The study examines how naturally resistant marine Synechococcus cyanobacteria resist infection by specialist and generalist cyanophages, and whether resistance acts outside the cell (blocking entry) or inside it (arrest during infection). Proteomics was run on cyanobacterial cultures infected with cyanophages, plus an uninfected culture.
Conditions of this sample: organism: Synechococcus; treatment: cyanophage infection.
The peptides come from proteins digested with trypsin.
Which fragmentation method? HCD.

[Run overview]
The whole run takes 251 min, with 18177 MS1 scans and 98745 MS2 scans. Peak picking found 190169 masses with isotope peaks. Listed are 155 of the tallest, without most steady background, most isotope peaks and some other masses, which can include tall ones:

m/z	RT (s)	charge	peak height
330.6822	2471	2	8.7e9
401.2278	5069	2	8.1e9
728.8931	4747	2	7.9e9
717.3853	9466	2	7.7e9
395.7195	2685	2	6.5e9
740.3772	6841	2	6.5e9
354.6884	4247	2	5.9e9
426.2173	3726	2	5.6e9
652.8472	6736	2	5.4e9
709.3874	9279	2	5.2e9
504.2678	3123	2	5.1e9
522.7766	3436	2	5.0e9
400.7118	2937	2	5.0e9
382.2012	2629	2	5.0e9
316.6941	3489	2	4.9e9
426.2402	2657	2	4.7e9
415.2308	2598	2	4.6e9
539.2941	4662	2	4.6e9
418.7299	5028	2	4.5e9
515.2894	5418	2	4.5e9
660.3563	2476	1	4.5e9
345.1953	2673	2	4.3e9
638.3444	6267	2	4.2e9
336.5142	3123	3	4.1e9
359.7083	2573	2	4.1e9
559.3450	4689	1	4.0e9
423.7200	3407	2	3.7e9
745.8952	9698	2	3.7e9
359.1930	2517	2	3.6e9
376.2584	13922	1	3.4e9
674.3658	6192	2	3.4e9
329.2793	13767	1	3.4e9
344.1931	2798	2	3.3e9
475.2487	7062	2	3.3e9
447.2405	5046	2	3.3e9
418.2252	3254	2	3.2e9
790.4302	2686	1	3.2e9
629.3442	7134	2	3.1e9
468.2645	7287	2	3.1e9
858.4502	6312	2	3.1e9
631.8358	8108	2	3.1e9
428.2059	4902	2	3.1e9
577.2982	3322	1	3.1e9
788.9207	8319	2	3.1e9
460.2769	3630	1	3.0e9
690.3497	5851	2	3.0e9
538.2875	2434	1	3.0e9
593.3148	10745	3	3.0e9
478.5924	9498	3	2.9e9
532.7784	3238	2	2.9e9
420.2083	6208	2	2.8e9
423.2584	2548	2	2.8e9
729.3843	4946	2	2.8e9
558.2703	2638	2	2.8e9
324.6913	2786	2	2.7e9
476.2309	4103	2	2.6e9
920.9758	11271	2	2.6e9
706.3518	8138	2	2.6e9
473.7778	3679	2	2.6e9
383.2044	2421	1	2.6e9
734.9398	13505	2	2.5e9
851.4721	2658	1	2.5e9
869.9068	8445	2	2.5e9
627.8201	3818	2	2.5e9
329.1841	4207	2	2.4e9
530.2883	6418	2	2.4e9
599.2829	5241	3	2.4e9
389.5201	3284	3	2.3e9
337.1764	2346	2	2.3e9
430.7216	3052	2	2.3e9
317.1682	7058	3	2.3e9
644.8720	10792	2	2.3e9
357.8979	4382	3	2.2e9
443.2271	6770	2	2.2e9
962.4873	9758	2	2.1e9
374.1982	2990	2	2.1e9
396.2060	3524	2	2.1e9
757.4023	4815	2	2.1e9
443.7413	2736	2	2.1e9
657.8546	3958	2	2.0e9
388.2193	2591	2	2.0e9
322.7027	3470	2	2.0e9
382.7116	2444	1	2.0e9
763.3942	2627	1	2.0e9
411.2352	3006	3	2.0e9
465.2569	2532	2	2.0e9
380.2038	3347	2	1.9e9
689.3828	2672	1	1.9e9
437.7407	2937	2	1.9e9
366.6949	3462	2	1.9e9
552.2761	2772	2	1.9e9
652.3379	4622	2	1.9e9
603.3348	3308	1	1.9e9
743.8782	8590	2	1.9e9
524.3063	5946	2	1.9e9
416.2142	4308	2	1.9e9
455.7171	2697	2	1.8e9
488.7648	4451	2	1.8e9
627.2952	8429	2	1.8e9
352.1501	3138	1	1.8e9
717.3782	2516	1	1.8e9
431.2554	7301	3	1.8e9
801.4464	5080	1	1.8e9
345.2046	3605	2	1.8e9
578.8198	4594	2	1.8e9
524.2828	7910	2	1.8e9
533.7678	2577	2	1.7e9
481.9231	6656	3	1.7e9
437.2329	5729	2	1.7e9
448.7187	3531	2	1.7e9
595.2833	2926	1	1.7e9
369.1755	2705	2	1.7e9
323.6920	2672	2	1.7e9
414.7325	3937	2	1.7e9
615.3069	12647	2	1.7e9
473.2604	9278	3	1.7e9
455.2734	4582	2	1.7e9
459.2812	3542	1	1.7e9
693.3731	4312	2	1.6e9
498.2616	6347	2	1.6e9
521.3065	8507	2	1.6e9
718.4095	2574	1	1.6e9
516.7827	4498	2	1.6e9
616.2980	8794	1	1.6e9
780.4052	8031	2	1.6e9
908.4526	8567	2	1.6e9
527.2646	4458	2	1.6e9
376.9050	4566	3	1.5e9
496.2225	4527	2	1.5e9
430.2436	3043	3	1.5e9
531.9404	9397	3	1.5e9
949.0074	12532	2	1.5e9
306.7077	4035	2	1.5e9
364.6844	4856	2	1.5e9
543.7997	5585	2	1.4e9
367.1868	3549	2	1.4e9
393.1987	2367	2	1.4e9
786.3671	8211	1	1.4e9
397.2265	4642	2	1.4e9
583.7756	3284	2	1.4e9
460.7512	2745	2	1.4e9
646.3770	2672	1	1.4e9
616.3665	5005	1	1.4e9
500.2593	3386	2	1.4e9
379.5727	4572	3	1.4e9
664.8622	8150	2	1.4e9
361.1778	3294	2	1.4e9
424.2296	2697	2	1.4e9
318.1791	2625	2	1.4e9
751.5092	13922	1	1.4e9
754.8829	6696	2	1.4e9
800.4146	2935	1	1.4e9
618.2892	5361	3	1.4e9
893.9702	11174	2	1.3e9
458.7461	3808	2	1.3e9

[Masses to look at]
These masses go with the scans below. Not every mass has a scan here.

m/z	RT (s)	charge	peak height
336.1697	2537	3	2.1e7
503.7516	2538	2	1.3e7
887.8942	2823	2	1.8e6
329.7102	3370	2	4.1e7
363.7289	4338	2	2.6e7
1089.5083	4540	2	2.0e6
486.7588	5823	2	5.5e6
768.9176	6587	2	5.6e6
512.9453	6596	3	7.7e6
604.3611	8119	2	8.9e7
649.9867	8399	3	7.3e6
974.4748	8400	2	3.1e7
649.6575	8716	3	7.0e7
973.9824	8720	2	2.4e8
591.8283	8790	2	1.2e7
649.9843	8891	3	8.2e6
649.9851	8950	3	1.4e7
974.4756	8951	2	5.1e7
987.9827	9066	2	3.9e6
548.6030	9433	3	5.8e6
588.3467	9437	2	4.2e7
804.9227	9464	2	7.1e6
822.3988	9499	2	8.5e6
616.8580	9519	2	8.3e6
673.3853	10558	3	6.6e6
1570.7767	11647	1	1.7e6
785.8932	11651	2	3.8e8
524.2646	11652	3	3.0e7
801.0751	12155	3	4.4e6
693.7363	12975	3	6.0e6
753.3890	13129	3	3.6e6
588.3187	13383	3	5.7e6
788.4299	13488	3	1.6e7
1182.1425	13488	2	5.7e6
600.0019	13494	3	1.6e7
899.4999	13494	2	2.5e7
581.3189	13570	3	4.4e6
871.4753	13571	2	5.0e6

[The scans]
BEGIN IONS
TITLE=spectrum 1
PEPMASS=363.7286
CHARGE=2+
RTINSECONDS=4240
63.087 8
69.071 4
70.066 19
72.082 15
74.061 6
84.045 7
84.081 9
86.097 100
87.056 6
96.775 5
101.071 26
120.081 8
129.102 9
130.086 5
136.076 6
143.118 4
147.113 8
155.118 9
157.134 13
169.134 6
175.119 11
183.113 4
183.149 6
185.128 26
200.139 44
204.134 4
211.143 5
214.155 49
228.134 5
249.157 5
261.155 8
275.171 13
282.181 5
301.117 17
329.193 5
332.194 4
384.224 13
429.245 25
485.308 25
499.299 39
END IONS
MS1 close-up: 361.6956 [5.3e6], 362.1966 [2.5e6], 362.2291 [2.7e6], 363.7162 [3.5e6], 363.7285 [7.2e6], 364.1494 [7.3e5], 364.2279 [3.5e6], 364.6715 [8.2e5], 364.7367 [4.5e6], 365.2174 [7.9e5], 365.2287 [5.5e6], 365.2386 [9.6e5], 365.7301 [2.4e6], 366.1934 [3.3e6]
Top hit: ALLPNAK
Match probability: 0.95
Alternatives: nothing close
Annotation: {"70.07": "imm(P)", "84.08": "imm(K-NH3)", "86.10": "imm(L/I)", "87.06": "imm(N)", "129.10": "y1-H2O", "130.09": "y1-NH3", "147.11": "y1", "157.13": "a2", "185.13": "b2", "200.14": "y2-H2O", "332.19": "y3", "429.25": "y4"}

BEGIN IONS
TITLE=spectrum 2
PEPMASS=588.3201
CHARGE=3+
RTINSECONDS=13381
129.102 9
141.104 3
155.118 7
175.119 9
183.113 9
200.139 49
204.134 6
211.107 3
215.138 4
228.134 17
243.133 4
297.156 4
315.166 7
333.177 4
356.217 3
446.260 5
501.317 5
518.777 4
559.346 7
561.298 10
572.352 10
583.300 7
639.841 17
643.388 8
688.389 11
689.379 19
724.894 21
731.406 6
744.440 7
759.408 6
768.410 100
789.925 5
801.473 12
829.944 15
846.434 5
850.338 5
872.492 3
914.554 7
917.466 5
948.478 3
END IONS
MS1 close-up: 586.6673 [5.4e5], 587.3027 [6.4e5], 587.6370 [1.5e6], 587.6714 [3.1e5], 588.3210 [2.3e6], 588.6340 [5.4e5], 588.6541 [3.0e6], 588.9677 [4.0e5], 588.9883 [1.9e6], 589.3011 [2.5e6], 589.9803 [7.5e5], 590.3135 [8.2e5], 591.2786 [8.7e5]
Top hit: NLSAVLEAAGATAAQVVR + a sodium ion in place of a proton (+21.982 Da) (site open)
Match probability: 0.90
Alternatives: nothing close
Annotation: {"175.12": "y1", "200.14": "a2", "211.11": "b2-NH3", "228.13": "b2", "297.16": "b3-H2O", "315.17": "b3", "501.32": "y4", "572.35": "y5", "583.30": "y12(2+)", "639.84": "y13(2+)", "643.39": "y6", "689.38": "y14(2+)", "724.89": "y15(2+)", "744.44": "y7", "759.41": "y16-H2O(2+)", "768.41": "y16(2+)", "872.49": "y9", "948.48": "b10"}

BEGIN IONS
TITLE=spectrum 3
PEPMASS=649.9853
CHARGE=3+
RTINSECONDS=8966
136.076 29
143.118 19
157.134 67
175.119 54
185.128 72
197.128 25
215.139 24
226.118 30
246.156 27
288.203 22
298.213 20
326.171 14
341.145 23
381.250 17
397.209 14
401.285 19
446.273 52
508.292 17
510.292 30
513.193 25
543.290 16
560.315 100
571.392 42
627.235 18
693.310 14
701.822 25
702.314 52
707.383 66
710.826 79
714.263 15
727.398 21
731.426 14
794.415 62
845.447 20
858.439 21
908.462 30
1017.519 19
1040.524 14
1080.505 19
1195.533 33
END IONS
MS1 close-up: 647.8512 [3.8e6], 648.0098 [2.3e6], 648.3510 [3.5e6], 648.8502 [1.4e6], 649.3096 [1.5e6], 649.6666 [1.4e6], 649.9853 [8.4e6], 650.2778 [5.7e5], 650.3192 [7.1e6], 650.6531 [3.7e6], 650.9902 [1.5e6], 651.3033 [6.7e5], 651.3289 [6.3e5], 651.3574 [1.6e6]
Top hit: ALLTEPQDGN[Deamidated]NSFNSLAR
Match probability: 0.90
Alternatives: ALLTEPQDGNN[Deamidated]SFNSLAR (prob. 0.05)
The doubt is over which residue is modified.
Annotation for the leading candidate: {"157.13": "a2", "175.12": "y1", "185.13": "b2", "197.13": "internal LT-H2O", "215.14": "internal LT", "226.12": "internal PQ", "246.16": "y2", "298.21": "b3", "341.15": "internal PQD", "381.25": "b4-H2O", "446.27": "y4", "510.29": "b5-H2O", "513.19": "internal PQDGN[Deamidated]", "543.29": "y5-NH3", "560.32": "y5", "627.24": "internal PQDGN[Deamidated]N", "701.82": "y13-H2O(2+)", "702.31": "y13-NH3(2+)", "707.38": "y6", "710.83": "y13(2+)", "794.42": "y7", "908.46": "y8", "1080.51": "y10", "1195.53": "y11"}

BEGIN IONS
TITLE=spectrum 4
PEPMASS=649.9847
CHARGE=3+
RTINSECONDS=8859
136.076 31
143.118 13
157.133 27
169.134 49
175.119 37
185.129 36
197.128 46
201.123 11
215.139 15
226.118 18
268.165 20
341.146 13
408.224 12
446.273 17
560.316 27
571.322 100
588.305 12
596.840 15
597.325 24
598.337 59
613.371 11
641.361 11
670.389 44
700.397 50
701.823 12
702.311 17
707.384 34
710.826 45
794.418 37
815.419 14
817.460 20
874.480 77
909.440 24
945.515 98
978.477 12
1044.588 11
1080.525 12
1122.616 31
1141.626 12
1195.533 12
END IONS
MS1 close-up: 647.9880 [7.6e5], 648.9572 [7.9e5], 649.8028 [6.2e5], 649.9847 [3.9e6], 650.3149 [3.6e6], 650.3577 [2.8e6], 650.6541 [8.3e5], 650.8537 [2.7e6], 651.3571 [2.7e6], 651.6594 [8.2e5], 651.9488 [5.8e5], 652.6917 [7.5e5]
Same precursor as scan 3, but 2 min earlier. A modification may sit on another residue here, which would move the fragments between the two sites. The peaks in common include scan 3's b2, y1, y4, y5, y6, y7, y11 and y13(2+).
Top hit: ALLTEPQDGNN[Deamidated]SFNSLAR
Match probability: 0.95
Alternatives: nothing close
Annotation: {"157.13": "a2", "175.12": "y1", "185.13": "b2", "341.15": "internal PQD", "446.27": "y4", "560.32": "y5", "701.82": "y13-H2O(2+)", "702.31": "y13-NH3(2+)", "707.38": "y6", "710.83": "y13(2+)", "794.42": "y7", "909.44": "y8", "1195.53": "y11"}

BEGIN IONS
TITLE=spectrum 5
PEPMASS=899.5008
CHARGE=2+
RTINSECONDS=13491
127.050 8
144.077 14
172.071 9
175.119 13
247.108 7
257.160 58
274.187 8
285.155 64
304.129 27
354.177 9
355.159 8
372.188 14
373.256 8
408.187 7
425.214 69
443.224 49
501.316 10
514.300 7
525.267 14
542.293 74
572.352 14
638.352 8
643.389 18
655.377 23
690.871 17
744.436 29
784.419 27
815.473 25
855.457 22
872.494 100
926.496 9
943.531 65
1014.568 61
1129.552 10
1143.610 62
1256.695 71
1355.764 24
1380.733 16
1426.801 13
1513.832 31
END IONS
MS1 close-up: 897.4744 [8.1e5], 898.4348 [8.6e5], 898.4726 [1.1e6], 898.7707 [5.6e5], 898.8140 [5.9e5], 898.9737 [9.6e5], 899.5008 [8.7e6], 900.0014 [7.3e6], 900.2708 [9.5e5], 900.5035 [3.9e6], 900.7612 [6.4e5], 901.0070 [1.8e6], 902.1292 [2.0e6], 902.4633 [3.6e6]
Against scan 2, this peptide measures about 35.05 Da heavier. Recurring here: that scan's y1, y4, y5, y6, y7 and y9.
Top hit: [Carbamidomethyl]-NLSAVLEAAGATAAQVVR
Match probability: 0.80
Alternatives: other (prob. 0.20)
Annotation: {"144.08": "a1", "172.07": "b1", "175.12": "y1", "257.16": "a2", "274.19": "y2", "285.16": "b2", "354.18": "b3-H2O", "355.16": "b3-NH3", "372.19": "b3", "373.26": "y3", "425.21": "b4-H2O", "443.22": "b4", "501.32": "y4", "514.30": "a5", "525.27": "b5-NH3", "542.29": "b5", "572.35": "y5", "638.35": "b6-NH3", "643.39": "y6", "655.38": "b6", "744.44": "y7", "784.42": "b7", "815.47": "y8", "855.46": "b8", "872.49": "y9", "926.50": "b9", "943.53": "y10", "1014.57": "y11", "1143.61": "y12", "1256.70": "y13", "1355.76": "y14", "1426.80": "y15", "1513.83": "y16"}

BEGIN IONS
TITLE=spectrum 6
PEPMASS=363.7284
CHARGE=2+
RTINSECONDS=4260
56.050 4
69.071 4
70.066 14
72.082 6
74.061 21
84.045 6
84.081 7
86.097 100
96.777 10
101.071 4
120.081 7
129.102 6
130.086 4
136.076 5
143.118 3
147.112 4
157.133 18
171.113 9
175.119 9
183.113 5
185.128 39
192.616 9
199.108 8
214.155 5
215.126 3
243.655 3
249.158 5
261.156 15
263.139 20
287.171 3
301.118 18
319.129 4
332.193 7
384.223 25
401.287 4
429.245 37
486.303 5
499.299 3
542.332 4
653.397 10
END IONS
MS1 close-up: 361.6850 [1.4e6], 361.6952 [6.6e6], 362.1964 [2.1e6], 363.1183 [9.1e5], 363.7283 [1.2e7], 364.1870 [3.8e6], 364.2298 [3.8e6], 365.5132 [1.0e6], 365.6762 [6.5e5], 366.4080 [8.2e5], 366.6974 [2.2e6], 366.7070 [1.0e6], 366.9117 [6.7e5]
Same precursor as scan 1 and at about the same time. Recurring here: scan 1's b2, y1, y3 and y4.
Top hit: ALLPNAK
Match probability: 0.95
Alternatives: nothing close
Annotation: {"70.07": "imm(P)", "84.08": "imm(K-NH3)", "86.10": "imm(L/I)", "129.10": "y1-H2O", "130.09": "y1-NH3", "147.11": "y1", "157.13": "a2", "185.13": "b2", "215.13": "y4(2+)", "332.19": "y3", "429.25": "y4", "542.33": "y5"}

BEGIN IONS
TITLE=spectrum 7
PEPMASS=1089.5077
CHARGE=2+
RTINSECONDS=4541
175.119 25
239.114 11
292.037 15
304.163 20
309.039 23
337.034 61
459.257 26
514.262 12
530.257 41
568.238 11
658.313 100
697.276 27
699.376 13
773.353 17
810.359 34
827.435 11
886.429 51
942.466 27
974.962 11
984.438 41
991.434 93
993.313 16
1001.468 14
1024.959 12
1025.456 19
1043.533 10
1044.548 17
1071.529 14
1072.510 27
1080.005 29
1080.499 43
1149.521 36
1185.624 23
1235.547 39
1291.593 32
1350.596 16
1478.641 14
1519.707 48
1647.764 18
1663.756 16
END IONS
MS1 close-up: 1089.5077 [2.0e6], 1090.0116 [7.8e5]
Top hit: KGQAEK[Carboxymethyl]QDYADIDGAPEER
Match probability: 0.40
Alternatives: other (prob. 0.60)
Annotation: {"175.12": "y1", "304.16": "y2", "514.26": "b5", "530.26": "y4", "658.31": "y6", "773.35": "y7", "886.43": "y8", "984.44": "y9-NH3", "1001.47": "y9", "1025.46": "y18(2+)", "1072.51": "y10", "1080.50": "precursor-H2O(2+)", "1235.55": "y11", "1350.60": "y12", "1478.64": "y13"}

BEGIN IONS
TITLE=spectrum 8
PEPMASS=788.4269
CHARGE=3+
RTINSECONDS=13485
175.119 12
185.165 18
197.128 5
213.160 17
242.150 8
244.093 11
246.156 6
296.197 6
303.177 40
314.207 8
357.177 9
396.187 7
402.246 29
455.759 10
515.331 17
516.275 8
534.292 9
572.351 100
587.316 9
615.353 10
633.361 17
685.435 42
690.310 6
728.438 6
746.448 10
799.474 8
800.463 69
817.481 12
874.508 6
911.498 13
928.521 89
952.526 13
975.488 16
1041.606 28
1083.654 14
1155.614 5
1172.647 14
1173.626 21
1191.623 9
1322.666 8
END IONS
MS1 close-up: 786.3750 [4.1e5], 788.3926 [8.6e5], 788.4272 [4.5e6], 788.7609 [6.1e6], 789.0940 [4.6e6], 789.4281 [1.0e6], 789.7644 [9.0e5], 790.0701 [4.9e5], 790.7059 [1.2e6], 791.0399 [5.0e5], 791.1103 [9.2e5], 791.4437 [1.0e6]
Top hit: LVTYGVLAGSTEMIQDIGLVGAR
Match probability: 0.99
Alternatives: nothing close
Annotation: {"175.12": "y1", "185.17": "a2", "213.16": "b2", "242.15": "internal IQ", "244.09": "internal QD", "246.16": "y2", "296.20": "b3-H2O", "303.18": "y3", "314.21": "b3", "357.18": "internal IQD", "402.25": "y4", "455.76": "y9-H2O(2+)", "515.33": "y5", "534.29": "b5", "572.35": "y6", "615.35": "b6-H2O", "633.36": "b6", "685.44": "y7", "728.44": "b7-H2O", "746.45": "b7", "799.47": "b8-H2O", "800.46": "y8", "817.48": "b8", "874.51": "b9", "911.50": "y9-NH3", "928.52": "y9", "1041.61": "y10", "1155.61": "y11-NH3", "1172.65": "y11", "1173.63": "b12-H2O", "1191.62": "b12", "1322.67": "b13"}

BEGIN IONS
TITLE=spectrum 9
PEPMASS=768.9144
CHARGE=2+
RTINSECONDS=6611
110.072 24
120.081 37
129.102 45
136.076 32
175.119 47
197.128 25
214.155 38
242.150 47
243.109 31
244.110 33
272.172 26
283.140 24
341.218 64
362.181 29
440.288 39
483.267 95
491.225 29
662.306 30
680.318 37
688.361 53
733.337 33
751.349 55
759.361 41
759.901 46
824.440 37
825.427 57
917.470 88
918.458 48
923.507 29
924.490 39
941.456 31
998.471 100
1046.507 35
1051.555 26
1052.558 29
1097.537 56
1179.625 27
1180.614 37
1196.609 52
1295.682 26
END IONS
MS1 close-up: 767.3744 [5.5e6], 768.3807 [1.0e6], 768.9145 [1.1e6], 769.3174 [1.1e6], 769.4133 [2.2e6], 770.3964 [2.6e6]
Top hit: QLVVVGPC[Carbamidomethyl]SVHDVK
Match probability: 0.90
Alternatives: nothing close
Annotation: {"110.07": "imm(H)", "129.10": "y1-H2O", "214.16": "a2", "242.15": "b2", "341.22": "b3", "440.29": "b4", "491.23": "y9-NH3(2+)", "759.90": "precursor-H2O(2+)", "941.46": "y8", "998.47": "y9", "1097.54": "y10", "1196.61": "y11", "1295.68": "y12"}

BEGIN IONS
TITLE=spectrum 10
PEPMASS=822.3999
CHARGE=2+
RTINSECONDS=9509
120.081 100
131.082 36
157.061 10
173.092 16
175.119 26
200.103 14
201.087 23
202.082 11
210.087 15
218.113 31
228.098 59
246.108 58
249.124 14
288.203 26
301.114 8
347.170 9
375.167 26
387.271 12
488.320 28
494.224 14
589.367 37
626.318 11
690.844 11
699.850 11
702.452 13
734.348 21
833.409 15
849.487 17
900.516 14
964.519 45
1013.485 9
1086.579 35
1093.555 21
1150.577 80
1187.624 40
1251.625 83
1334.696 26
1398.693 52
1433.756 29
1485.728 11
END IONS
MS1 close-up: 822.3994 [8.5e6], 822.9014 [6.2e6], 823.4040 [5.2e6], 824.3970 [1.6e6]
Top hit: [Carbamidomethyl]-TSFTGEDM[Oxidation]LTTVLR
Match probability: 0.80
Alternatives: other (prob. 0.20)
Annotation: {"120.08": "imm(F)", "131.08": "a1", "175.12": "y1", "218.11": "a2", "228.10": "b2-H2O", "246.11": "b2", "249.12": "internal FT", "288.20": "y2", "375.17": "b3-H2O", "387.27": "y3", "488.32": "y4", "494.22": "b4", "589.37": "y5", "626.32": "y11(2+)", "690.84": "y12-H2O(2+)", "699.85": "y12(2+)", "702.45": "y6", "849.49": "y7", "900.52": "y8-CH4SO", "964.52": "y8", "1086.58": "y10-CH4SO", "1093.56": "y9", "1150.58": "y10", "1187.62": "y11-CH4SO", "1251.63": "y11", "1334.70": "y12-CH4SO", "1398.69": "y12", "1485.73": "y13"}

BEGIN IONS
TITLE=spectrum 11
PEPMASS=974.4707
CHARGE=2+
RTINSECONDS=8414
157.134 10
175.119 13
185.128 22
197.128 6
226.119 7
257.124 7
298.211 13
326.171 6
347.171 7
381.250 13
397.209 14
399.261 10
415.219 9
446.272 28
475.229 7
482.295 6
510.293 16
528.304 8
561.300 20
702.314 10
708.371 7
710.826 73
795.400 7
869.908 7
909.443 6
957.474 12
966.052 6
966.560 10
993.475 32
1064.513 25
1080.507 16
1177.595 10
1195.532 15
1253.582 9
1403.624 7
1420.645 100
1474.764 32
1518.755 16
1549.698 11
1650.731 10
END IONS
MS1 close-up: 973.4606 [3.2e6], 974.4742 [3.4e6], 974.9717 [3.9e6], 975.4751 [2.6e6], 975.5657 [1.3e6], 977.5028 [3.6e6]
The same neutral mass as scan 4, at another charge, but 7 min earlier. A modification may sit on another residue here, which would move the fragments between the two sites. Recurring here: that scan's b2, y1, y4, y8, y11 and y13(2+).
Top hit: ALLTEPQDGNNSFN[Deamidated]SLAR
Match probability: 0.99
Alternatives: nothing close
Annotation: {"157.13": "a2", "175.12": "y1", "185.13": "b2", "226.12": "internal PQ", "298.21": "b3", "381.25": "b4-H2O", "399.26": "b4", "446.27": "y4", "510.29": "b5-H2O", "528.30": "b5", "561.30": "y5", "702.31": "y13-NH3(2+)", "708.37": "y6", "710.83": "y13(2+)", "795.40": "y7", "909.44": "y8", "1080.51": "y10", "1195.53": "y11", "1403.62": "y13-NH3", "1420.65": "y13", "1549.70": "y14", "1650.73": "y15"}

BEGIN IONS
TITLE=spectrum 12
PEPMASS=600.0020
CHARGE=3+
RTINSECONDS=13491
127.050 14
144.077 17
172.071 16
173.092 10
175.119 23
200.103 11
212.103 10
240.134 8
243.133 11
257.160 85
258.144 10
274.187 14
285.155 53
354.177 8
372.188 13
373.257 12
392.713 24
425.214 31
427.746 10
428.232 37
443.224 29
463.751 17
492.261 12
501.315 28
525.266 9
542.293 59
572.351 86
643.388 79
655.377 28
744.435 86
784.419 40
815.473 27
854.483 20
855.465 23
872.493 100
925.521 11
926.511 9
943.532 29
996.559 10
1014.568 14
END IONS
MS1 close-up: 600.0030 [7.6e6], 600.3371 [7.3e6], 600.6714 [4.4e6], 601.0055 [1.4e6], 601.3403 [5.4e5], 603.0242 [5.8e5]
Relative to scan 2, this peptide measures about 35.05 Da heavier. Shared peaks include that scan's y1, y4, y5, y6, y7 and y9.
Top hit: [Carbamidomethyl]-NLSAVLEAAGATAAQVVR
Match probability: 0.80
Alternatives: other (prob. 0.20)
Annotation: {"144.08": "a1", "172.07": "b1", "173.09": "internal AT", "175.12": "y1", "200.10": "internal AQ", "240.13": "internal SAV-H2O", "243.13": "internal LE", "257.16": "a2", "258.14": "internal SAV", "274.19": "y2", "285.16": "b2", "354.18": "b3-H2O", "372.19": "b3", "373.26": "y3", "425.21": "b4-H2O", "427.75": "y9-H2O(2+)", "443.22": "b4", "463.75": "y10-NH3(2+)", "501.32": "y4", "525.27": "b5-NH3", "542.29": "b5", "572.35": "y5", "643.39": "y6", "655.38": "b6", "744.44": "y7", "784.42": "b7", "815.47": "y8", "854.48": "y9-H2O", "872.49": "y9", "925.52": "y10-H2O", "943.53": "y10", "996.56": "y11-H2O", "1014.57": "y11"}

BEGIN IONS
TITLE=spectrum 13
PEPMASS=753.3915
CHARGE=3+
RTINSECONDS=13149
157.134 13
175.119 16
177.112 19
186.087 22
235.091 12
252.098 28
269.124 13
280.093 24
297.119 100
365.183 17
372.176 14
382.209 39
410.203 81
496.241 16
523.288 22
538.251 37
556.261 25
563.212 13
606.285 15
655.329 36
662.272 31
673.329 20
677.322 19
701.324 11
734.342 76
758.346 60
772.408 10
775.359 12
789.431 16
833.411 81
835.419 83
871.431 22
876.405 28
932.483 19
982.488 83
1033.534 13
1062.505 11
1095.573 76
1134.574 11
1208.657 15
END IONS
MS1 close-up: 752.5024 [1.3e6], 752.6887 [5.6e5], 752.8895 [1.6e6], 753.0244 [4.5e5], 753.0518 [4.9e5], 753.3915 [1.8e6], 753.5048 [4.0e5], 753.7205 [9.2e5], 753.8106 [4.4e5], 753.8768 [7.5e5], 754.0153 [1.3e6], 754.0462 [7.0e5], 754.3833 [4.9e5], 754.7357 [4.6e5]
Top hit: NPTLSDLVGGIQSVTLGDDEAR picked at isotope +1
Match probability: 0.55
Alternatives: other (prob. 0.45)
Annotation: {"175.12": "y1", "496.24": "b5-NH3", "662.27": "y6", "775.36": "y7", "876.41": "y8", "1062.51": "y10"}

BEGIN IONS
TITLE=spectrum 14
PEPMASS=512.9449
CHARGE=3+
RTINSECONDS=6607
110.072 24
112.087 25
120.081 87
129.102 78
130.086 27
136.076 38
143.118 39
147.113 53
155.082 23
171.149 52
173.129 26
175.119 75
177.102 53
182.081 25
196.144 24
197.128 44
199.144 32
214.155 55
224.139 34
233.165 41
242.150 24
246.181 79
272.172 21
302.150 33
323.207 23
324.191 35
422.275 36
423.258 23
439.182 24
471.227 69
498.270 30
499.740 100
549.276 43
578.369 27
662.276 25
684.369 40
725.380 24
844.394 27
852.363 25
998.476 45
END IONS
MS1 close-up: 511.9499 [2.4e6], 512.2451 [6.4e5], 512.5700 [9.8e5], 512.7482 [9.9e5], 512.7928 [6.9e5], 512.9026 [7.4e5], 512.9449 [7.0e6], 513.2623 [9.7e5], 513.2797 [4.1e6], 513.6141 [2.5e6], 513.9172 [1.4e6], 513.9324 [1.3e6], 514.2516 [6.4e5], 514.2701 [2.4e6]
Top hit: QLVVVGPC[Carbamidomethyl]SVHDVK
Match probability: 0.99
Alternatives: nothing close
Annotation: {"110.07": "imm(H)", "129.10": "y1-H2O", "130.09": "y1-NH3", "147.11": "y1", "155.08": "internal GP", "171.15": "internal VV-CO", "199.14": "internal VV", "214.16": "a2", "224.14": "b2-H2O", "242.15": "b2", "246.18": "y2", "323.21": "b3-H2O", "324.19": "b3-NH3", "422.28": "b4-H2O", "423.26": "b4-NH3", "471.23": "y8(2+)", "498.27": "y4", "499.74": "y9(2+)", "549.28": "y10(2+)", "578.37": "b6-H2O", "684.37": "y6", "844.39": "y7", "998.48": "y9"}

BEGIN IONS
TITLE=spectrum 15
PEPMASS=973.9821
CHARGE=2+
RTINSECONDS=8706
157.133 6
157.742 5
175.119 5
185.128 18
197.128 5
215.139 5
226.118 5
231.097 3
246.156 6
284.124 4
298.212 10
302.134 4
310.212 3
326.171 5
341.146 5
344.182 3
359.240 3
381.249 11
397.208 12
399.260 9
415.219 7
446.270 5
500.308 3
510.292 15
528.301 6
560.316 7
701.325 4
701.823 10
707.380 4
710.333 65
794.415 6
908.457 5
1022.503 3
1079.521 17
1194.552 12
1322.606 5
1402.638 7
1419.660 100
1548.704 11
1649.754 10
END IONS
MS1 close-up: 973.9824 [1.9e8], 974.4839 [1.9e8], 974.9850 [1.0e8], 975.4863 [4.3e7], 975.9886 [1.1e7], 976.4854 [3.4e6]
Relative to scan 11, the neutral mass is about 0.98 Da lighter. Recurring here: scan 11's b2, b3, b4, b5, y1 and y4. Shifted by that mass: scan 11's y5 to 560.32, y6 to 707.38, y7 to 794.42, y8 to 908.46, y10 to 1079.52.
Top hit: ALLTEPQDGNNSFNSLAR
Match probability: 0.99
Alternatives: nothing close
Annotation: {"157.13": "a2", "175.12": "y1", "185.13": "b2", "197.13": "internal LT-H2O", "215.14": "internal LT", "226.12": "internal PQ", "231.10": "internal TE", "246.16": "y2", "298.21": "b3", "326.17": "internal LTE-H2O", "341.15": "internal PQD", "344.18": "internal LTE", "359.24": "y3", "381.25": "b4-H2O", "399.26": "b4", "446.27": "y4", "500.31": "a5", "510.29": "b5-H2O", "528.30": "b5", "560.32": "y5", "701.33": "y13-H2O(2+)", "701.82": "y13-NH3(2+)", "707.38": "y6", "710.33": "y13(2+)", "794.42": "y7", "908.46": "y8", "1022.50": "y9", "1079.52": "y10", "1194.55": "y11", "1322.61": "y12", "1402.64": "y13-NH3", "1419.66": "y13", "1548.70": "y14", "1649.75": "y15"}

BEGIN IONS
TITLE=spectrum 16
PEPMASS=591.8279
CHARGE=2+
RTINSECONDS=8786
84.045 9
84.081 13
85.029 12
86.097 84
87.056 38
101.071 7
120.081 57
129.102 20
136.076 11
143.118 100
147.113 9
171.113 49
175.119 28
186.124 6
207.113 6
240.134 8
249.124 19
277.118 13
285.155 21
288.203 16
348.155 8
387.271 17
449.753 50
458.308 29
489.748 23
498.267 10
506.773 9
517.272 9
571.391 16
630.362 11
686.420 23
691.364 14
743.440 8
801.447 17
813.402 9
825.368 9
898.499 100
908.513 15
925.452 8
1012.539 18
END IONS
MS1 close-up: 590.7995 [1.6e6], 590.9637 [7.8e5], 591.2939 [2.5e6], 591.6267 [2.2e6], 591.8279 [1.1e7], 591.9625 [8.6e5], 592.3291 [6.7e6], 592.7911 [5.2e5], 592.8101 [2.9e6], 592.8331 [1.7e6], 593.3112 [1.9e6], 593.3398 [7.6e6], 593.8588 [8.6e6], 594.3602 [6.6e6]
Top hit: GINPDDLAVIR
Match probability: 0.99
Alternatives: nothing close
Annotation: {"86.10": "imm(L/I)", "87.06": "imm(N)", "143.12": "a2", "171.11": "b2", "175.12": "y1", "285.16": "b3", "288.20": "y2", "387.27": "y3", "449.75": "y8(2+)", "458.31": "y4", "506.77": "y9(2+)", "571.39": "y5", "686.42": "y6", "801.45": "y7", "898.50": "y8", "1012.54": "y9"}

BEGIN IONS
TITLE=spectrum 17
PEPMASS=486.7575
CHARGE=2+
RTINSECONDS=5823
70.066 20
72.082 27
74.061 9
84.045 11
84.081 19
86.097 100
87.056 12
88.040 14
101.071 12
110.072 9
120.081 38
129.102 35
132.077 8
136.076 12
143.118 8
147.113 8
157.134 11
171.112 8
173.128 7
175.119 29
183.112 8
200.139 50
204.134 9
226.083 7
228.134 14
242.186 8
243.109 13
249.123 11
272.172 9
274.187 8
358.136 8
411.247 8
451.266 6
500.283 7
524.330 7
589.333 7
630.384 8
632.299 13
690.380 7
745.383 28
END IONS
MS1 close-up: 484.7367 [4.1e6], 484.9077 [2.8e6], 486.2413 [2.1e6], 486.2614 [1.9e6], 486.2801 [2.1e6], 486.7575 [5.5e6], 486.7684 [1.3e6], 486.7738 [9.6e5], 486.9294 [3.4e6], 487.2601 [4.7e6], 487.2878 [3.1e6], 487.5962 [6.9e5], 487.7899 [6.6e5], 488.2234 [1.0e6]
Top hit: NILQEAER
Match probability: 0.40
Alternatives: other (prob. 0.60)
Annotation: {"84.05": "imm(E-H2O)", "86.10": "imm(L/I)", "87.06": "a1", "101.07": "imm(Q)", "175.12": "y1", "200.14": "a2", "228.13": "b2", "451.27": "b4-H2O", "632.30": "y5", "745.38": "y6"}

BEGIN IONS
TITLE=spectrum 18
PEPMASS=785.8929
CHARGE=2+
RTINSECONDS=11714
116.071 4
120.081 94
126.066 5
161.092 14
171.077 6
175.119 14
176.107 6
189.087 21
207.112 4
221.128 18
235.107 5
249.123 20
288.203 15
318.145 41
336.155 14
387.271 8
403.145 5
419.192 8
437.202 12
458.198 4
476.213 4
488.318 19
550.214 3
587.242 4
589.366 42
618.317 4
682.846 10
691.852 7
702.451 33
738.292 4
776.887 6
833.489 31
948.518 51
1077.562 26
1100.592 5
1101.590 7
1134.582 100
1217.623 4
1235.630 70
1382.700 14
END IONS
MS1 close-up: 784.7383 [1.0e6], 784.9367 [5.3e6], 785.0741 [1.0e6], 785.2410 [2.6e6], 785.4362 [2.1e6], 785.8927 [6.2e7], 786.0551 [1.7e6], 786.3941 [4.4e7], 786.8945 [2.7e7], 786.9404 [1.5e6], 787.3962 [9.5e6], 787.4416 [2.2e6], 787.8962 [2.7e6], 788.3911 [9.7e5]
Top hit: TSFTGEDMLTTVLR
Match probability: 0.99
Alternatives: nothing close
Annotation: {"120.08": "imm(F)", "161.09": "a2", "171.08": "b2-H2O", "175.12": "y1", "189.09": "b2", "207.11": "internal SF-CO", "221.13": "internal FT-CO", "235.11": "internal SF", "249.12": "internal FT", "288.20": "y2", "318.15": "b3-H2O", "336.16": "b3", "387.27": "y3", "403.15": "internal TGED", "419.19": "b4-H2O", "437.20": "b4", "476.21": "b5-H2O", "488.32": "y4", "589.37": "y5", "618.32": "y11(2+)", "682.85": "y12-H2O(2+)", "691.85": "y12(2+)", "702.45": "y6", "738.29": "b7", "776.89": "precursor-H2O(2+)", "833.49": "y7", "948.52": "y8", "1077.56": "y9", "1134.58": "y10", "1217.62": "y11-H2O", "1235.63": "y11", "1382.70": "y12"}

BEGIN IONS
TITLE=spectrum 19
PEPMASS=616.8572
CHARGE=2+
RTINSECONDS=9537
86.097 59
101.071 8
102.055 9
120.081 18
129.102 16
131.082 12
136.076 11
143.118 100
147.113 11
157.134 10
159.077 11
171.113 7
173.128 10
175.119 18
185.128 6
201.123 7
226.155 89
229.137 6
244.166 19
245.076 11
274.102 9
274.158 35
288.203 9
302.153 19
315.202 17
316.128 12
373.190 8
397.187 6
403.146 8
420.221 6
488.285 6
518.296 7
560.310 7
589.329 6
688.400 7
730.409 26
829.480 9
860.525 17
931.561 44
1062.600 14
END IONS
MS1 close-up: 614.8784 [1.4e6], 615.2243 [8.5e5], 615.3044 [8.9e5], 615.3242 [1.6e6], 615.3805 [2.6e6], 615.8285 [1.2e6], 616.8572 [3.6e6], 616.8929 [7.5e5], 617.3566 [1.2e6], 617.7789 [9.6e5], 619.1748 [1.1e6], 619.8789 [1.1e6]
Top hit: [Carbamidomethyl]-LMAGYILVAPK
Match probability: 0.85
Alternatives: other (prob. 0.15)
Annotation: {"86.10": "imm(L/I)", "129.10": "y1-H2O", "136.08": "imm(Y)", "143.12": "a1", "147.11": "y1", "171.11": "b1", "226.16": "y2-H2O", "244.17": "y2", "274.16": "a2", "302.15": "b2", "315.20": "y3", "373.19": "b3", "860.53": "y8", "931.56": "y9", "1062.60": "y10"}

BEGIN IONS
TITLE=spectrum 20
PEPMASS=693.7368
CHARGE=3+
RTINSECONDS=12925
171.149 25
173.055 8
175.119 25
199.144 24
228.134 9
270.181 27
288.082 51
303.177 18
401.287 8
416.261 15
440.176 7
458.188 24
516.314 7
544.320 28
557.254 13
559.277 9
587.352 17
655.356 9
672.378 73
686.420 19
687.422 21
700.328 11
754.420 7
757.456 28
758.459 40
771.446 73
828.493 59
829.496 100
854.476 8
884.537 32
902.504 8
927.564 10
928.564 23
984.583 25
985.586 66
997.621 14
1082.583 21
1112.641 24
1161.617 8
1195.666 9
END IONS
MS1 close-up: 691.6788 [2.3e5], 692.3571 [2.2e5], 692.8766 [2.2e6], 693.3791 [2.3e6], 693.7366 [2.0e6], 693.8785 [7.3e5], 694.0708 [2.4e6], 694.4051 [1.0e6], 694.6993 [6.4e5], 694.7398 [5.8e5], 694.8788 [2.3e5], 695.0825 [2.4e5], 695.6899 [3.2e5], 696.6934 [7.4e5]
Top hit: VVALTAGQNLDLLVQQIQR
Match probability: 0.99
Alternatives: nothing close
Annotation: {"171.15": "a2", "175.12": "y1", "199.14": "b2", "228.13": "internal NL", "270.18": "b3", "303.18": "y2", "416.26": "y3", "544.32": "y4", "655.36": "y5-NH3", "672.38": "y5", "754.42": "y6-NH3", "771.45": "y6", "854.48": "b9", "884.54": "y7", "997.62": "y8", "1082.58": "b11", "1112.64": "y9", "1195.67": "b12"}
Likely also present: DGDLGVAAVADLLR/2 at m/z 692.88, with b2 173.06, b3 288.08, y3 401.29, b5 458.19, y4 516.31, b6 557.25, y5 587.35, y6 686.42, y7 757.46, y8 828.49, y9 927.56, y10 984.58

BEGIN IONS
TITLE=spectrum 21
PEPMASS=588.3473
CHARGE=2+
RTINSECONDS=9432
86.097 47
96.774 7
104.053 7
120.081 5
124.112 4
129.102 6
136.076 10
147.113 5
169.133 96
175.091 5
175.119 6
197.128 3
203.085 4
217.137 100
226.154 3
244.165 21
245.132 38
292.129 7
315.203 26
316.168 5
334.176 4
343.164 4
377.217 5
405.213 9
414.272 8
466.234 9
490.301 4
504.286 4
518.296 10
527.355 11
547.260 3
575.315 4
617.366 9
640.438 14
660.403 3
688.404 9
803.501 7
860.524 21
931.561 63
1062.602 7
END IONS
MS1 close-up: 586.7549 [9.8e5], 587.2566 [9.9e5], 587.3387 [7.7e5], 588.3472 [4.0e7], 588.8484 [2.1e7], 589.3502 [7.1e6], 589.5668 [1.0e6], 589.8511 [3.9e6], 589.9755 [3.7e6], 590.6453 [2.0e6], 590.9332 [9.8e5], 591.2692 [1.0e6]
Against scan 19, the neutral mass is about 57.02 Da lighter. Recurring here: that scan's y1, y2, y3, y8, y9 and y10. Shifted by that mass: that scan's b2 to 245.13, b3 to 316.17.
Top hit: LMAGYILVAPK
Match probability: 0.99
Alternatives: nothing close
Annotation: {"86.10": "imm(L/I)", "104.05": "imm(M)", "129.10": "y1-H2O", "136.08": "imm(Y)", "147.11": "y1", "175.09": "internal MA-CO", "203.09": "internal MA", "217.14": "a2", "226.15": "y2-H2O", "244.17": "y2", "245.13": "b2", "292.13": "internal AGY", "315.20": "y3", "316.17": "b3", "334.18": "internal GYI", "405.21": "internal AGYI", "414.27": "y4", "527.36": "y5", "640.44": "y6", "803.50": "y7", "860.52": "y8", "931.56": "y9", "1062.60": "y10"}

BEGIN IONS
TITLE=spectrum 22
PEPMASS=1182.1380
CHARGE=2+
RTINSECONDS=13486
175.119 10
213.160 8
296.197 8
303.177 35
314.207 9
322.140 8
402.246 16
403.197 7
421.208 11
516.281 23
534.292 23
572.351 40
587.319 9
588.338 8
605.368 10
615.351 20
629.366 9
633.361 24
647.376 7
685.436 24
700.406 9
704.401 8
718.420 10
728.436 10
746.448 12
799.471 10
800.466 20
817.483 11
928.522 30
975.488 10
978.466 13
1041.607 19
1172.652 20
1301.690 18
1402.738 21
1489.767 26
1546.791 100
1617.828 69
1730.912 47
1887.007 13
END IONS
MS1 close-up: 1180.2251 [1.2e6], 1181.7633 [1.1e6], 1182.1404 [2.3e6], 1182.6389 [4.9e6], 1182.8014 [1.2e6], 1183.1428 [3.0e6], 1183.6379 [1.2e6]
Same neutral mass as scan 8, at another charge and at about the same time. The peaks in common include that scan's y3, y4, y6, y7, y8, y9, y10 and y11.
Top hit: LVTYGVLAGSTEMIQDIGLVGAR
Match probability: 0.99
Alternatives: nothing close
Annotation: {"175.12": "y1", "213.16": "b2", "296.20": "b3-H2O", "303.18": "y3", "314.21": "b3", "322.14": "internal TYG", "402.25": "y4", "421.21": "internal VTYG", "516.28": "b5-H2O", "534.29": "b5", "572.35": "y6", "605.37": "a6", "615.35": "b6-H2O", "633.36": "b6", "685.44": "y7", "728.44": "b7-H2O", "746.45": "b7", "799.47": "b8-H2O", "800.47": "y8", "817.48": "b8", "928.52": "y9", "1041.61": "y10", "1172.65": "y11", "1301.69": "y12", "1402.74": "y13", "1489.77": "y14", "1546.79": "y15", "1617.83": "y16", "1730.91": "y17", "1887.01": "y19"}

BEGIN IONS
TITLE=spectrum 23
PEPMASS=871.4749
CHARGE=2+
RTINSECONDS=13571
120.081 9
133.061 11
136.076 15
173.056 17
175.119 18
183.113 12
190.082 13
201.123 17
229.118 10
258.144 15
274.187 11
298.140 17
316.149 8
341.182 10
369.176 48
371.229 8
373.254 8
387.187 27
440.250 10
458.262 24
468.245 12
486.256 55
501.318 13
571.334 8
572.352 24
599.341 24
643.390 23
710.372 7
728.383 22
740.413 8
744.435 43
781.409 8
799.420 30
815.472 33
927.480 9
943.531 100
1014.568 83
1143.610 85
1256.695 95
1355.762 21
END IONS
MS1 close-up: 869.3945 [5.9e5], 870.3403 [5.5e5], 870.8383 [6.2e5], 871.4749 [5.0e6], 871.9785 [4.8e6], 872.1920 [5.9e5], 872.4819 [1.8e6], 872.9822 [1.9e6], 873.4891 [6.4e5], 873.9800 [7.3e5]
Compared with scan 2, this peptide measures about 21.00 Da lighter. Recurring here: that scan's y1, y4, y5, y6 and y7. Moved by the same mass: scan 2's b10 to 927.48.
Top hit: N[Deamidated]LSAVLEAAGATAAQVVR
Match probability: 0.99
Alternatives: nothing close
Annotation: {"175.12": "y1", "201.12": "a2", "229.12": "b2", "258.14": "internal SAV", "274.19": "y2", "298.14": "b3-H2O", "316.15": "b3", "369.18": "b4-H2O", "371.23": "internal LSAV", "373.25": "y3", "387.19": "b4", "458.26": "a5", "468.25": "b5-H2O", "486.26": "b5", "501.32": "y4", "572.35": "y5", "599.34": "b6", "643.39": "y6", "710.37": "b7-H2O", "728.38": "b7", "744.44": "y7", "781.41": "b8-H2O", "799.42": "b8", "815.47": "y8", "927.48": "b10", "943.53": "y10", "1014.57": "y11", "1143.61": "y12", "1256.70": "y13", "1355.76": "y14"}

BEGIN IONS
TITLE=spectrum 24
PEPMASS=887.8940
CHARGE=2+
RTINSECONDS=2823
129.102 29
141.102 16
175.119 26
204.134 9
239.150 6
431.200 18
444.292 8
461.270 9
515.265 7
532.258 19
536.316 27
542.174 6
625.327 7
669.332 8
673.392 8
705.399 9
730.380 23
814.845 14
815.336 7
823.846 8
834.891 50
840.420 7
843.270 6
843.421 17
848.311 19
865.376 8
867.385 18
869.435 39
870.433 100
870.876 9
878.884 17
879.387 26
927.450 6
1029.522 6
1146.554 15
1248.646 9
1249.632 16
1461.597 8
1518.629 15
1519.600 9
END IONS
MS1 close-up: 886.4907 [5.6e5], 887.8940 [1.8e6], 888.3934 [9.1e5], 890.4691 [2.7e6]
Top hit: none found

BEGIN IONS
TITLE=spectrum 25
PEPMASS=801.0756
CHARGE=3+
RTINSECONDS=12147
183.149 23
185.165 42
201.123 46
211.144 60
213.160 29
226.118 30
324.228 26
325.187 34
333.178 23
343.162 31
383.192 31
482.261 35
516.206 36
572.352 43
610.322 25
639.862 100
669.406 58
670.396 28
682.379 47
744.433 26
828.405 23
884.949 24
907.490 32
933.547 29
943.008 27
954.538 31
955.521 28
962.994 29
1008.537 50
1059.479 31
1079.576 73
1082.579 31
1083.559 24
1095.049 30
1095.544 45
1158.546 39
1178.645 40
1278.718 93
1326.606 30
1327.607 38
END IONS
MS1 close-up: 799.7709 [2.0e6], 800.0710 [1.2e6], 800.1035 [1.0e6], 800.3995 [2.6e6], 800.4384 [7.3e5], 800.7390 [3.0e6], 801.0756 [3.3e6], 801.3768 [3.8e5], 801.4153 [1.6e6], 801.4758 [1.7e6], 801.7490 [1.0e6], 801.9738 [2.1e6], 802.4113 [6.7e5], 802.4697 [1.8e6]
Top hit: no confident match

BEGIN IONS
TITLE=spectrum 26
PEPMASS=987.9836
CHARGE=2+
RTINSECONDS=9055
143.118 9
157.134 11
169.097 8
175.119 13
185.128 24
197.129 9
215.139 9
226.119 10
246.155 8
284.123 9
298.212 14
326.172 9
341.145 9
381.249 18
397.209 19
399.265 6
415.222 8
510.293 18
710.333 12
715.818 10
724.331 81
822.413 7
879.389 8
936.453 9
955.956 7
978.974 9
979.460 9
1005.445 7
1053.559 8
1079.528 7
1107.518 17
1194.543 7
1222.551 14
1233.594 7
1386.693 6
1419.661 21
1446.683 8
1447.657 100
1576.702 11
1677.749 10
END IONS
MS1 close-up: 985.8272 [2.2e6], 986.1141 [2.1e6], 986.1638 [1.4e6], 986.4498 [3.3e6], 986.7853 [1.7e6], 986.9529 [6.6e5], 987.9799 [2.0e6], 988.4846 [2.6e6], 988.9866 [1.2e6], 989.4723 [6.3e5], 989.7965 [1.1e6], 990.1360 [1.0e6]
Top hit: ALLTEPQDGNNS[Formyl]FNSLAR
Match probability: 0.45
Alternatives: ALLTEPQDGNNSFNS[Formyl]LAR (prob. 0.40); other (prob. 0.15)
The doubt is over which residue is modified.
Annotation for the leading candidate: {"157.13": "a2", "175.12": "y1", "185.13": "b2", "197.13": "internal LT-H2O", "215.14": "internal LT", "226.12": "internal PQ", "246.16": "y2", "298.21": "b3", "341.15": "internal PQD", "381.25": "b4-H2O", "399.27": "b4", "510.29": "b5-H2O", "715.82": "y13-NH3(2+)", "724.33": "y13(2+)", "822.41": "y7", "936.45": "y8", "978.97": "precursor-H2O(2+)", "979.46": "precursor-NH3(2+)", "1107.52": "y10", "1222.55": "y11", "1447.66": "y13", "1576.70": "y14", "1677.75": "y15"}

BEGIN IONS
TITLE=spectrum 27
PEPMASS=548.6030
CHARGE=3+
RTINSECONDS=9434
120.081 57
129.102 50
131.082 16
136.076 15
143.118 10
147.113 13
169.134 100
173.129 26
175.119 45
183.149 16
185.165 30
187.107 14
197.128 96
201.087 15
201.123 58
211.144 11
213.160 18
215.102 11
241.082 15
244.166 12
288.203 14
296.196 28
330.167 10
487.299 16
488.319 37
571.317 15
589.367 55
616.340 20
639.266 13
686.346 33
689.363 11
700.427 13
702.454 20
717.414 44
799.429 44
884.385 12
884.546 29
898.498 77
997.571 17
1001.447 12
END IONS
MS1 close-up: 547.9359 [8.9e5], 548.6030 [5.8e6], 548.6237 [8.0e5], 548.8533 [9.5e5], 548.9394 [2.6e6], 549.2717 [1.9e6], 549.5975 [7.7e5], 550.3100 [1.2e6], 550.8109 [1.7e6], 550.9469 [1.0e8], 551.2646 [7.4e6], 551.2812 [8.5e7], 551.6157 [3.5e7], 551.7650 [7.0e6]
Top hit: [Carbamidomethyl]-TSFTGEDM[Oxidation]LTTVLR
Match probability: 0.25
Alternatives: other (prob. 0.75)
Annotation: {"120.08": "imm(F)", "131.08": "a1", "175.12": "y1", "288.20": "y2", "488.32": "y4", "589.37": "y5", "702.45": "y6"}

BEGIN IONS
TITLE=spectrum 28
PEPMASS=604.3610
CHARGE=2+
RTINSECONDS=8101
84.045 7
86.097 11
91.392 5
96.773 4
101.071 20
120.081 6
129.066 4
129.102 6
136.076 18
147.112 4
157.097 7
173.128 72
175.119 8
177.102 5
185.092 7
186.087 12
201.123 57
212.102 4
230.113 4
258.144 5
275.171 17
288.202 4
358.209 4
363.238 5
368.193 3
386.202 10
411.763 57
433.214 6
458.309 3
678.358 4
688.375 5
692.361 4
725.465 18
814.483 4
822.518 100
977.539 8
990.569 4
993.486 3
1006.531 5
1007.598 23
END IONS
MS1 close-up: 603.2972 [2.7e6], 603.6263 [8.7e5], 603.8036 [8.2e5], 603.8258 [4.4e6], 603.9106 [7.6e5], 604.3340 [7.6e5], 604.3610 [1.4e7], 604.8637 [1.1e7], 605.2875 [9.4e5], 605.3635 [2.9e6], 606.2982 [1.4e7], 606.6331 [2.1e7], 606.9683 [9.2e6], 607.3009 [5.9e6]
Top hit: TVGQPPGLAVLR
Match probability: 0.99
Alternatives: nothing close
Annotation: {"84.05": "imm(Q-NH3)", "86.10": "imm(L/I)", "101.07": "imm(Q)", "129.10": "internal VG-CO", "157.10": "internal VG", "173.13": "a2", "175.12": "y1", "186.09": "internal GQ", "201.12": "b2", "258.14": "b3", "288.20": "y2", "358.21": "a4", "363.24": "y7(2+)", "368.19": "b4-H2O", "386.20": "b4", "411.76": "y8(2+)", "458.31": "y4", "725.47": "y7", "822.52": "y8", "990.57": "y10-NH3", "1007.60": "y10"}

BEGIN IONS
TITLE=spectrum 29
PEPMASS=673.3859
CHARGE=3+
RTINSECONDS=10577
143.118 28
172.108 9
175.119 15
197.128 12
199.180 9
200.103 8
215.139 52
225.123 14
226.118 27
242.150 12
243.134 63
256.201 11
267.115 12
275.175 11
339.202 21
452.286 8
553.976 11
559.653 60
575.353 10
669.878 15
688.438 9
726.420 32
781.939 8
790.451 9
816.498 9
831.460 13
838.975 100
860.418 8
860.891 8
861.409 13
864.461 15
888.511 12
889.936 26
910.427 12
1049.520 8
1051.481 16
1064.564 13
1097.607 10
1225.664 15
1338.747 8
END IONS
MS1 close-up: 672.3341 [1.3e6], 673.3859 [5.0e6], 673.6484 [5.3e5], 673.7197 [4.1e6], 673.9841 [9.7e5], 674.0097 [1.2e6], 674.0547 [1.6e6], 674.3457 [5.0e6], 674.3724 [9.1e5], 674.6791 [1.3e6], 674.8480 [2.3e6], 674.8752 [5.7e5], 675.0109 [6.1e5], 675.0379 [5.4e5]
Top hit: ELVPQLIQSGHQLTLVSR
Match probability: 0.99
Alternatives: nothing close
Annotation: {"172.11": "y3-H2O(2+)", "175.12": "y1", "197.13": "internal VP", "215.14": "a2", "225.12": "b2-H2O", "226.12": "internal PQ", "242.15": "internal QL", "243.13": "b2", "339.20": "internal PQL", "452.29": "internal PQLI", "559.65": "y15(3+)", "575.35": "y5", "669.88": "y12(2+)", "688.44": "y6", "726.42": "y13(2+)", "781.94": "y14-NH3(2+)", "790.45": "y14(2+)", "816.50": "y7", "838.98": "y15(2+)", "888.51": "y16(2+)", "1097.61": "y10", "1225.66": "y11", "1338.75": "y12"}

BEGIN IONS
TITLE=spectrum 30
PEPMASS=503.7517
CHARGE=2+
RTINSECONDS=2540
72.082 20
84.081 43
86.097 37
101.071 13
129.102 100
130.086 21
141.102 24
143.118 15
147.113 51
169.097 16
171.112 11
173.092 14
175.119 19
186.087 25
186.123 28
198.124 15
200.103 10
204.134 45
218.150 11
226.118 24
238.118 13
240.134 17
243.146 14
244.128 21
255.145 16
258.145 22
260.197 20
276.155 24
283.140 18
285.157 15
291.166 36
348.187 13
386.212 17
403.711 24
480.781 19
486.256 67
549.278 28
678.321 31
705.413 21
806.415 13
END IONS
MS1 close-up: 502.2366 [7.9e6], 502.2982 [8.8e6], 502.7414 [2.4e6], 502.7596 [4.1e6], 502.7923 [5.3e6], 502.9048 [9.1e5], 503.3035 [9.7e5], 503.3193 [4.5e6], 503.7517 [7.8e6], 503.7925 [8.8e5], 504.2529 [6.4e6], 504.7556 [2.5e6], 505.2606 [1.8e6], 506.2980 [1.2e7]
Top hit: AEKEYPNR
Match probability: 0.90
Alternatives: nothing close
Annotation: {"84.08": "imm(K-NH3)", "173.09": "a2", "175.12": "y1", "386.21": "y3", "403.71": "y6(2+)", "549.28": "y4", "678.32": "y5", "806.42": "y6"}

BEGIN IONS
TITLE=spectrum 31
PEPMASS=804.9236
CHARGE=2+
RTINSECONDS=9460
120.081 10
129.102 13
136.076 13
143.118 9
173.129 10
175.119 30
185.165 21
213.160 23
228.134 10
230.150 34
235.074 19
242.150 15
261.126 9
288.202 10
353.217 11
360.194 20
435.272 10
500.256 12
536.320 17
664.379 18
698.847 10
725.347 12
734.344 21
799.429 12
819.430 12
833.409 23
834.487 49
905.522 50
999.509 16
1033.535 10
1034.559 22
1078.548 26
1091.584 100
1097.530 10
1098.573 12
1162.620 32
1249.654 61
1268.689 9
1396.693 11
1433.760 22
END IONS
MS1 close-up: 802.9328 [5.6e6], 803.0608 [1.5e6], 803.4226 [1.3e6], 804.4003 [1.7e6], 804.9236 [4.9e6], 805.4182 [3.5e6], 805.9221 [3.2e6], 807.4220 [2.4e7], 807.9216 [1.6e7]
Top hit: VLM[Oxidation]SAGEAGLQTFIR
Match probability: 0.99
Alternatives: nothing close
Annotation: {"120.08": "imm(F)", "175.12": "y1", "185.17": "a2", "213.16": "b2", "235.07": "internal M[Oxidation]S", "242.15": "internal LQ", "261.13": "internal LM[Oxidation]", "288.20": "y2", "360.19": "b3", "435.27": "y3", "500.26": "b5-H2O", "536.32": "y4", "664.38": "y5", "698.85": "y13(2+)", "834.49": "y7", "905.52": "y8", "1034.56": "y9", "1091.58": "y10", "1162.62": "y11", "1249.65": "y12", "1396.69": "y13"}

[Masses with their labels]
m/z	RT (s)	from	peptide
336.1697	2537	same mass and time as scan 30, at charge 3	AEKEYPNR
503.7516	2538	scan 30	AEKEYPNR
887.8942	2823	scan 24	unlabelled
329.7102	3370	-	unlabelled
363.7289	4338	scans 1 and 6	ALLPNAK
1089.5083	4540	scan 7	KGQAEK[Carboxymethyl]QDYADIDGAPEER (only a guess)
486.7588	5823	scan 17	NILQEAER (only a guess)
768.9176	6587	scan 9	QLVVVGPC[Carbamidomethyl]SVHDVK
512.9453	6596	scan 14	QLVVVGPC[Carbamidomethyl]SVHDVK
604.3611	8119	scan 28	TVGQPPGLAVLR
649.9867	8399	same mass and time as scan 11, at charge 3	ALLTEPQDGNNSFN[Deamidated]SLAR
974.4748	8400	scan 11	ALLTEPQDGNNSFN[Deamidated]SLAR
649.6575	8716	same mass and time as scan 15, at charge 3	ALLTEPQDGNNSFNSLAR
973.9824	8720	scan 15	ALLTEPQDGNNSFNSLAR
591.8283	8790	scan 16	GINPDDLAVIR
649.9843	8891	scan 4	ALLTEPQDGNN[Deamidated]SFNSLAR
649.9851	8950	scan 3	ALLTEPQDGN[Deamidated]NSFNSLAR (site uncertain)
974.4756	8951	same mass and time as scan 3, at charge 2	ALLTEPQDGN[Deamidated]NSFNSLAR (site uncertain)
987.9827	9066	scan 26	ALLTEPQDGNNS[Formyl]FNSLAR (site uncertain)
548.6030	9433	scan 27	[Carbamidomethyl]-TSFTGEDM[Oxidation]LTTVLR (only a guess)
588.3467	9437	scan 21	LMAGYILVAPK
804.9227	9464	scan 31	VLM[Oxidation]SAGEAGLQTFIR
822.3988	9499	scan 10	[Carbamidomethyl]-TSFTGEDM[Oxidation]LTTVLR (uncertain)
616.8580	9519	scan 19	[Carbamidomethyl]-LMAGYILVAPK
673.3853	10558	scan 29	ELVPQLIQSGHQLTLVSR
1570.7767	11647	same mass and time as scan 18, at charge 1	TSFTGEDMLTTVLR
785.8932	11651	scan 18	TSFTGEDMLTTVLR
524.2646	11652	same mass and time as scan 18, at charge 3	TSFTGEDMLTTVLR
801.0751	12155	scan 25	unlabelled
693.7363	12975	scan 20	VVALTAGQNLDLLVQQIQR
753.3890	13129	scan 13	NPTLSDLVGGIQSVTLGDDEAR picked at isotope +1 (uncertain)
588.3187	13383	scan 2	NLSAVLEAAGATAAQVVR with a sodium ion in place of a proton (+21.982 Da) (unlocalised)
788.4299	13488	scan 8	LVTYGVLAGSTEMIQDIGLVGAR
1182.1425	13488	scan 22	LVTYGVLAGSTEMIQDIGLVGAR
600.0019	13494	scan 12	[Carbamidomethyl]-NLSAVLEAAGATAAQVVR (uncertain)
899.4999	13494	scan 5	[Carbamidomethyl]-NLSAVLEAAGATAAQVVR (uncertain)
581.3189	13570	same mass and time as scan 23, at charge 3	N[Deamidated]LSAVLEAAGATAAQVVR
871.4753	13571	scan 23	N[Deamidated]LSAVLEAAGATAAQVVR